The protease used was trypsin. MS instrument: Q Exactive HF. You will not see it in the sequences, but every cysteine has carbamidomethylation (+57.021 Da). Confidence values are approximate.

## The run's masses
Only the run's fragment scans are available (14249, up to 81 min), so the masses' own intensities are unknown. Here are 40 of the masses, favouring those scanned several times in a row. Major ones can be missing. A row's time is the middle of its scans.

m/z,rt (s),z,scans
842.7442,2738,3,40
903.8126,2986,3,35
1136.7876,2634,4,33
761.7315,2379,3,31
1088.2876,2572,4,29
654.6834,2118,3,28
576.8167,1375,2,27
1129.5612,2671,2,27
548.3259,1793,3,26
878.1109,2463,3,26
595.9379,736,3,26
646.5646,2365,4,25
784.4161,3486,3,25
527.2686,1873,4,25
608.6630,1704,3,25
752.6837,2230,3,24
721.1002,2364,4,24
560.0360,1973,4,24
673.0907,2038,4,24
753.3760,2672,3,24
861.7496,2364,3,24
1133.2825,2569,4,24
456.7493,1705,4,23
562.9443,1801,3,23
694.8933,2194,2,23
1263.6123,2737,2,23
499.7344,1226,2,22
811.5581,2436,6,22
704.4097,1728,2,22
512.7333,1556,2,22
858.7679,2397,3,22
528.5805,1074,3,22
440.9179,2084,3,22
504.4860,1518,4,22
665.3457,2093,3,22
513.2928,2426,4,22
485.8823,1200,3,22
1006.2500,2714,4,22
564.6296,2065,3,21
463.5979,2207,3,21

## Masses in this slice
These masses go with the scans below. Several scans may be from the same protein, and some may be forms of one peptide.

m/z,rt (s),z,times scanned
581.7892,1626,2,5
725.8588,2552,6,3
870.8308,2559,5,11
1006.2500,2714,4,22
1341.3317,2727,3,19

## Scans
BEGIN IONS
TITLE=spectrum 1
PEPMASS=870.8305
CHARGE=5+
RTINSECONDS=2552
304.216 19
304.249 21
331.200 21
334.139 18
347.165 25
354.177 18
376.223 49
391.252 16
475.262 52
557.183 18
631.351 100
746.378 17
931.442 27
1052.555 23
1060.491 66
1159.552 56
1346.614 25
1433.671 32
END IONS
Peaks accounted for: 347.165 (y3) | 475.262 (y4) | 631.351 (y6) | 746.378 (y7) | 931.442 (y9) | 1060.491 (y10) | 354.177 (y10+++) | 1159.552 (y11) | 376.223 (b3)
First choice: VIYPAGQKQEQLAVTNNDENSTYLIQSWVENADGVKDGR
Match probability: 0.60
Runners-up: something unlisted, 0.40

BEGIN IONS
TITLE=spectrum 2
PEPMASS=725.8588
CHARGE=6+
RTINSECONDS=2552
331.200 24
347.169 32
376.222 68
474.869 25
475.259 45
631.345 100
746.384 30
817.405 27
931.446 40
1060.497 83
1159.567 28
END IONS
Peaks accounted for: 347.169 (y3) | 475.259 (y4) | 631.345 (y6) | 746.384 (y7) | 817.405 (y8) | 931.446 (y9) | 1060.497 (y10) | 1159.567 (y11) | 376.222 (b3)
First choice: VIYPAGQKQEQLAVTNNDENSTYLIQSWVENADGVKDGR
Match probability: 0.60
Runners-up: something unlisted, 0.40

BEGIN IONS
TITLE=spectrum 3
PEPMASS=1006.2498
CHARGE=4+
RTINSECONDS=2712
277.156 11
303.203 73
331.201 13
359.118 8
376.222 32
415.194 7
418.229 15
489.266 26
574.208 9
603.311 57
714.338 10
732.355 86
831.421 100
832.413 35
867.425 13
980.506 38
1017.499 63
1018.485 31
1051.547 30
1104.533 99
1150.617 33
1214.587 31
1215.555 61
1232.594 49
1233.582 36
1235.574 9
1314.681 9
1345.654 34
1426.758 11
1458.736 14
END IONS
Peaks accounted for: 303.203 (y3) | 418.229 (y4) | 489.266 (y5) | 603.311 (y6) | 732.355 (y7) | 831.421 (y8) | 1017.499 (y9) | 1104.533 (y10) | 1232.594 (y11) | 376.222 (b3) | 1426.758 (b13) | 714.338 (y7-H2O) | 1214.587 (y11-H2O) | 1215.555 (y11-NH3) | 1018.485 (y18-NH3++) | 277.156 (internal IY) | 359.118 (internal NDE)
First choice: VIYPAGQKQEQLAVTNNDENSTYLIQSWVENADGVK
Match probability: 0.90

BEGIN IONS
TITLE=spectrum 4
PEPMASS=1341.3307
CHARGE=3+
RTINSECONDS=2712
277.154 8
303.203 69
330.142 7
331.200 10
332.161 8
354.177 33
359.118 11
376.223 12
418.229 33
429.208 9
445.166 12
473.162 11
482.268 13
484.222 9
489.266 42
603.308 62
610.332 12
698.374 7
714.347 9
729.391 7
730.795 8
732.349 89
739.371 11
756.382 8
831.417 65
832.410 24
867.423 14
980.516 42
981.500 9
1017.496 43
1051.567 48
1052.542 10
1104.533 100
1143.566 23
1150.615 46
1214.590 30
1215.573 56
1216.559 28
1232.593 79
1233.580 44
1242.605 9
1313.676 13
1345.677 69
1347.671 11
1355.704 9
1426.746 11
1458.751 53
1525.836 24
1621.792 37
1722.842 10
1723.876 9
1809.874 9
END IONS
The same neutral mass as scan 3, in a different charge state and at about the same time. Shared peaks include scan 3's y4, y5, y6, y7, y8, y9, y10 and y11.
Peaks accounted for: 303.203 (y3) | 418.229 (y4) | 489.266 (y5) | 603.308 (y6) | 732.349 (y7) | 831.417 (y8) | 1017.496 (y9) | 1104.533 (y10) | 1232.593 (y11) | 1345.677 (y12) | 1458.751 (y13) | 1621.792 (y14) | 1722.842 (y15) | 1809.874 (y16) | 376.223 (b3) | 729.391 (b7) | 1426.746 (b13) | 1525.836 (b14) | 714.347 (y7-H2O) | 1214.590 (y11-H2O) | 1215.573 (y11-NH3) | 1723.876 (b16-NH3) | 277.154 (internal IY) | 330.142 (internal TNN) | 332.161 (internal YPA) | 354.177 (internal PAGQ) | 359.118 (internal NDE) | 429.208 (internal VTNN) | 445.166 (internal TNND) | 473.162 (internal NNDE) | 482.268 (internal PAGQK) | 610.332 (internal PAGQKQ)
First choice: VIYPAGQKQEQLAVTNNDENSTYLIQSWVENADGVK
Match probability: 0.98

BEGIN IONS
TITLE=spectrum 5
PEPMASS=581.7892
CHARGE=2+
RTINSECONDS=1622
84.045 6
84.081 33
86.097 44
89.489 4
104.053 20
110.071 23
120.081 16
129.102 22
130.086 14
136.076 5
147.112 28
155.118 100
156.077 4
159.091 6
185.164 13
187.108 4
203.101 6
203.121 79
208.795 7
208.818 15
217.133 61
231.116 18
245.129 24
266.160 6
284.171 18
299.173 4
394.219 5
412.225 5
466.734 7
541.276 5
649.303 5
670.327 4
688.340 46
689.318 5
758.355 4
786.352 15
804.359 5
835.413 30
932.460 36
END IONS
Peaks accounted for: 147.112 (y1) | 284.171 (y2) | 412.225 (y3) | 541.276 (y4) | 688.340 (y5) | 835.413 (y6) | 932.460 (y7) | 466.734 (y7++) | 231.116 (b2) | 129.102 (y1-H2O) | 130.086 (y1-NH3) | 266.160 (y2-H2O) | 394.219 (y3-H2O) | 670.327 (y5-H2O) | 203.121 (a2) | 217.133 (internal PF-CO) | 245.129 (internal PF) | 786.352 (internal PFFEQH) | 84.045 (imm E-H2O) | 84.081 (imm K-NH3) | 104.053 (imm M) | 110.071 (imm H) | 120.081 (imm F)
First choice: VMPFFEQHK
Match probability: 0.99

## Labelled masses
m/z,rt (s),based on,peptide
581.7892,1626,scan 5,VMPFFEQHK
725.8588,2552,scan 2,VIYPAGQKQEQLAVTNNDENSTYLIQSWVENADGVKDGR (uncertain)
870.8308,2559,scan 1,VIYPAGQKQEQLAVTNNDENSTYLIQSWVENADGVKDGR (uncertain)
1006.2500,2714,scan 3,VIYPAGQKQEQLAVTNNDENSTYLIQSWVENADGVK
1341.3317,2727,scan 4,VIYPAGQKQEQLAVTNNDENSTYLIQSWVENADGVK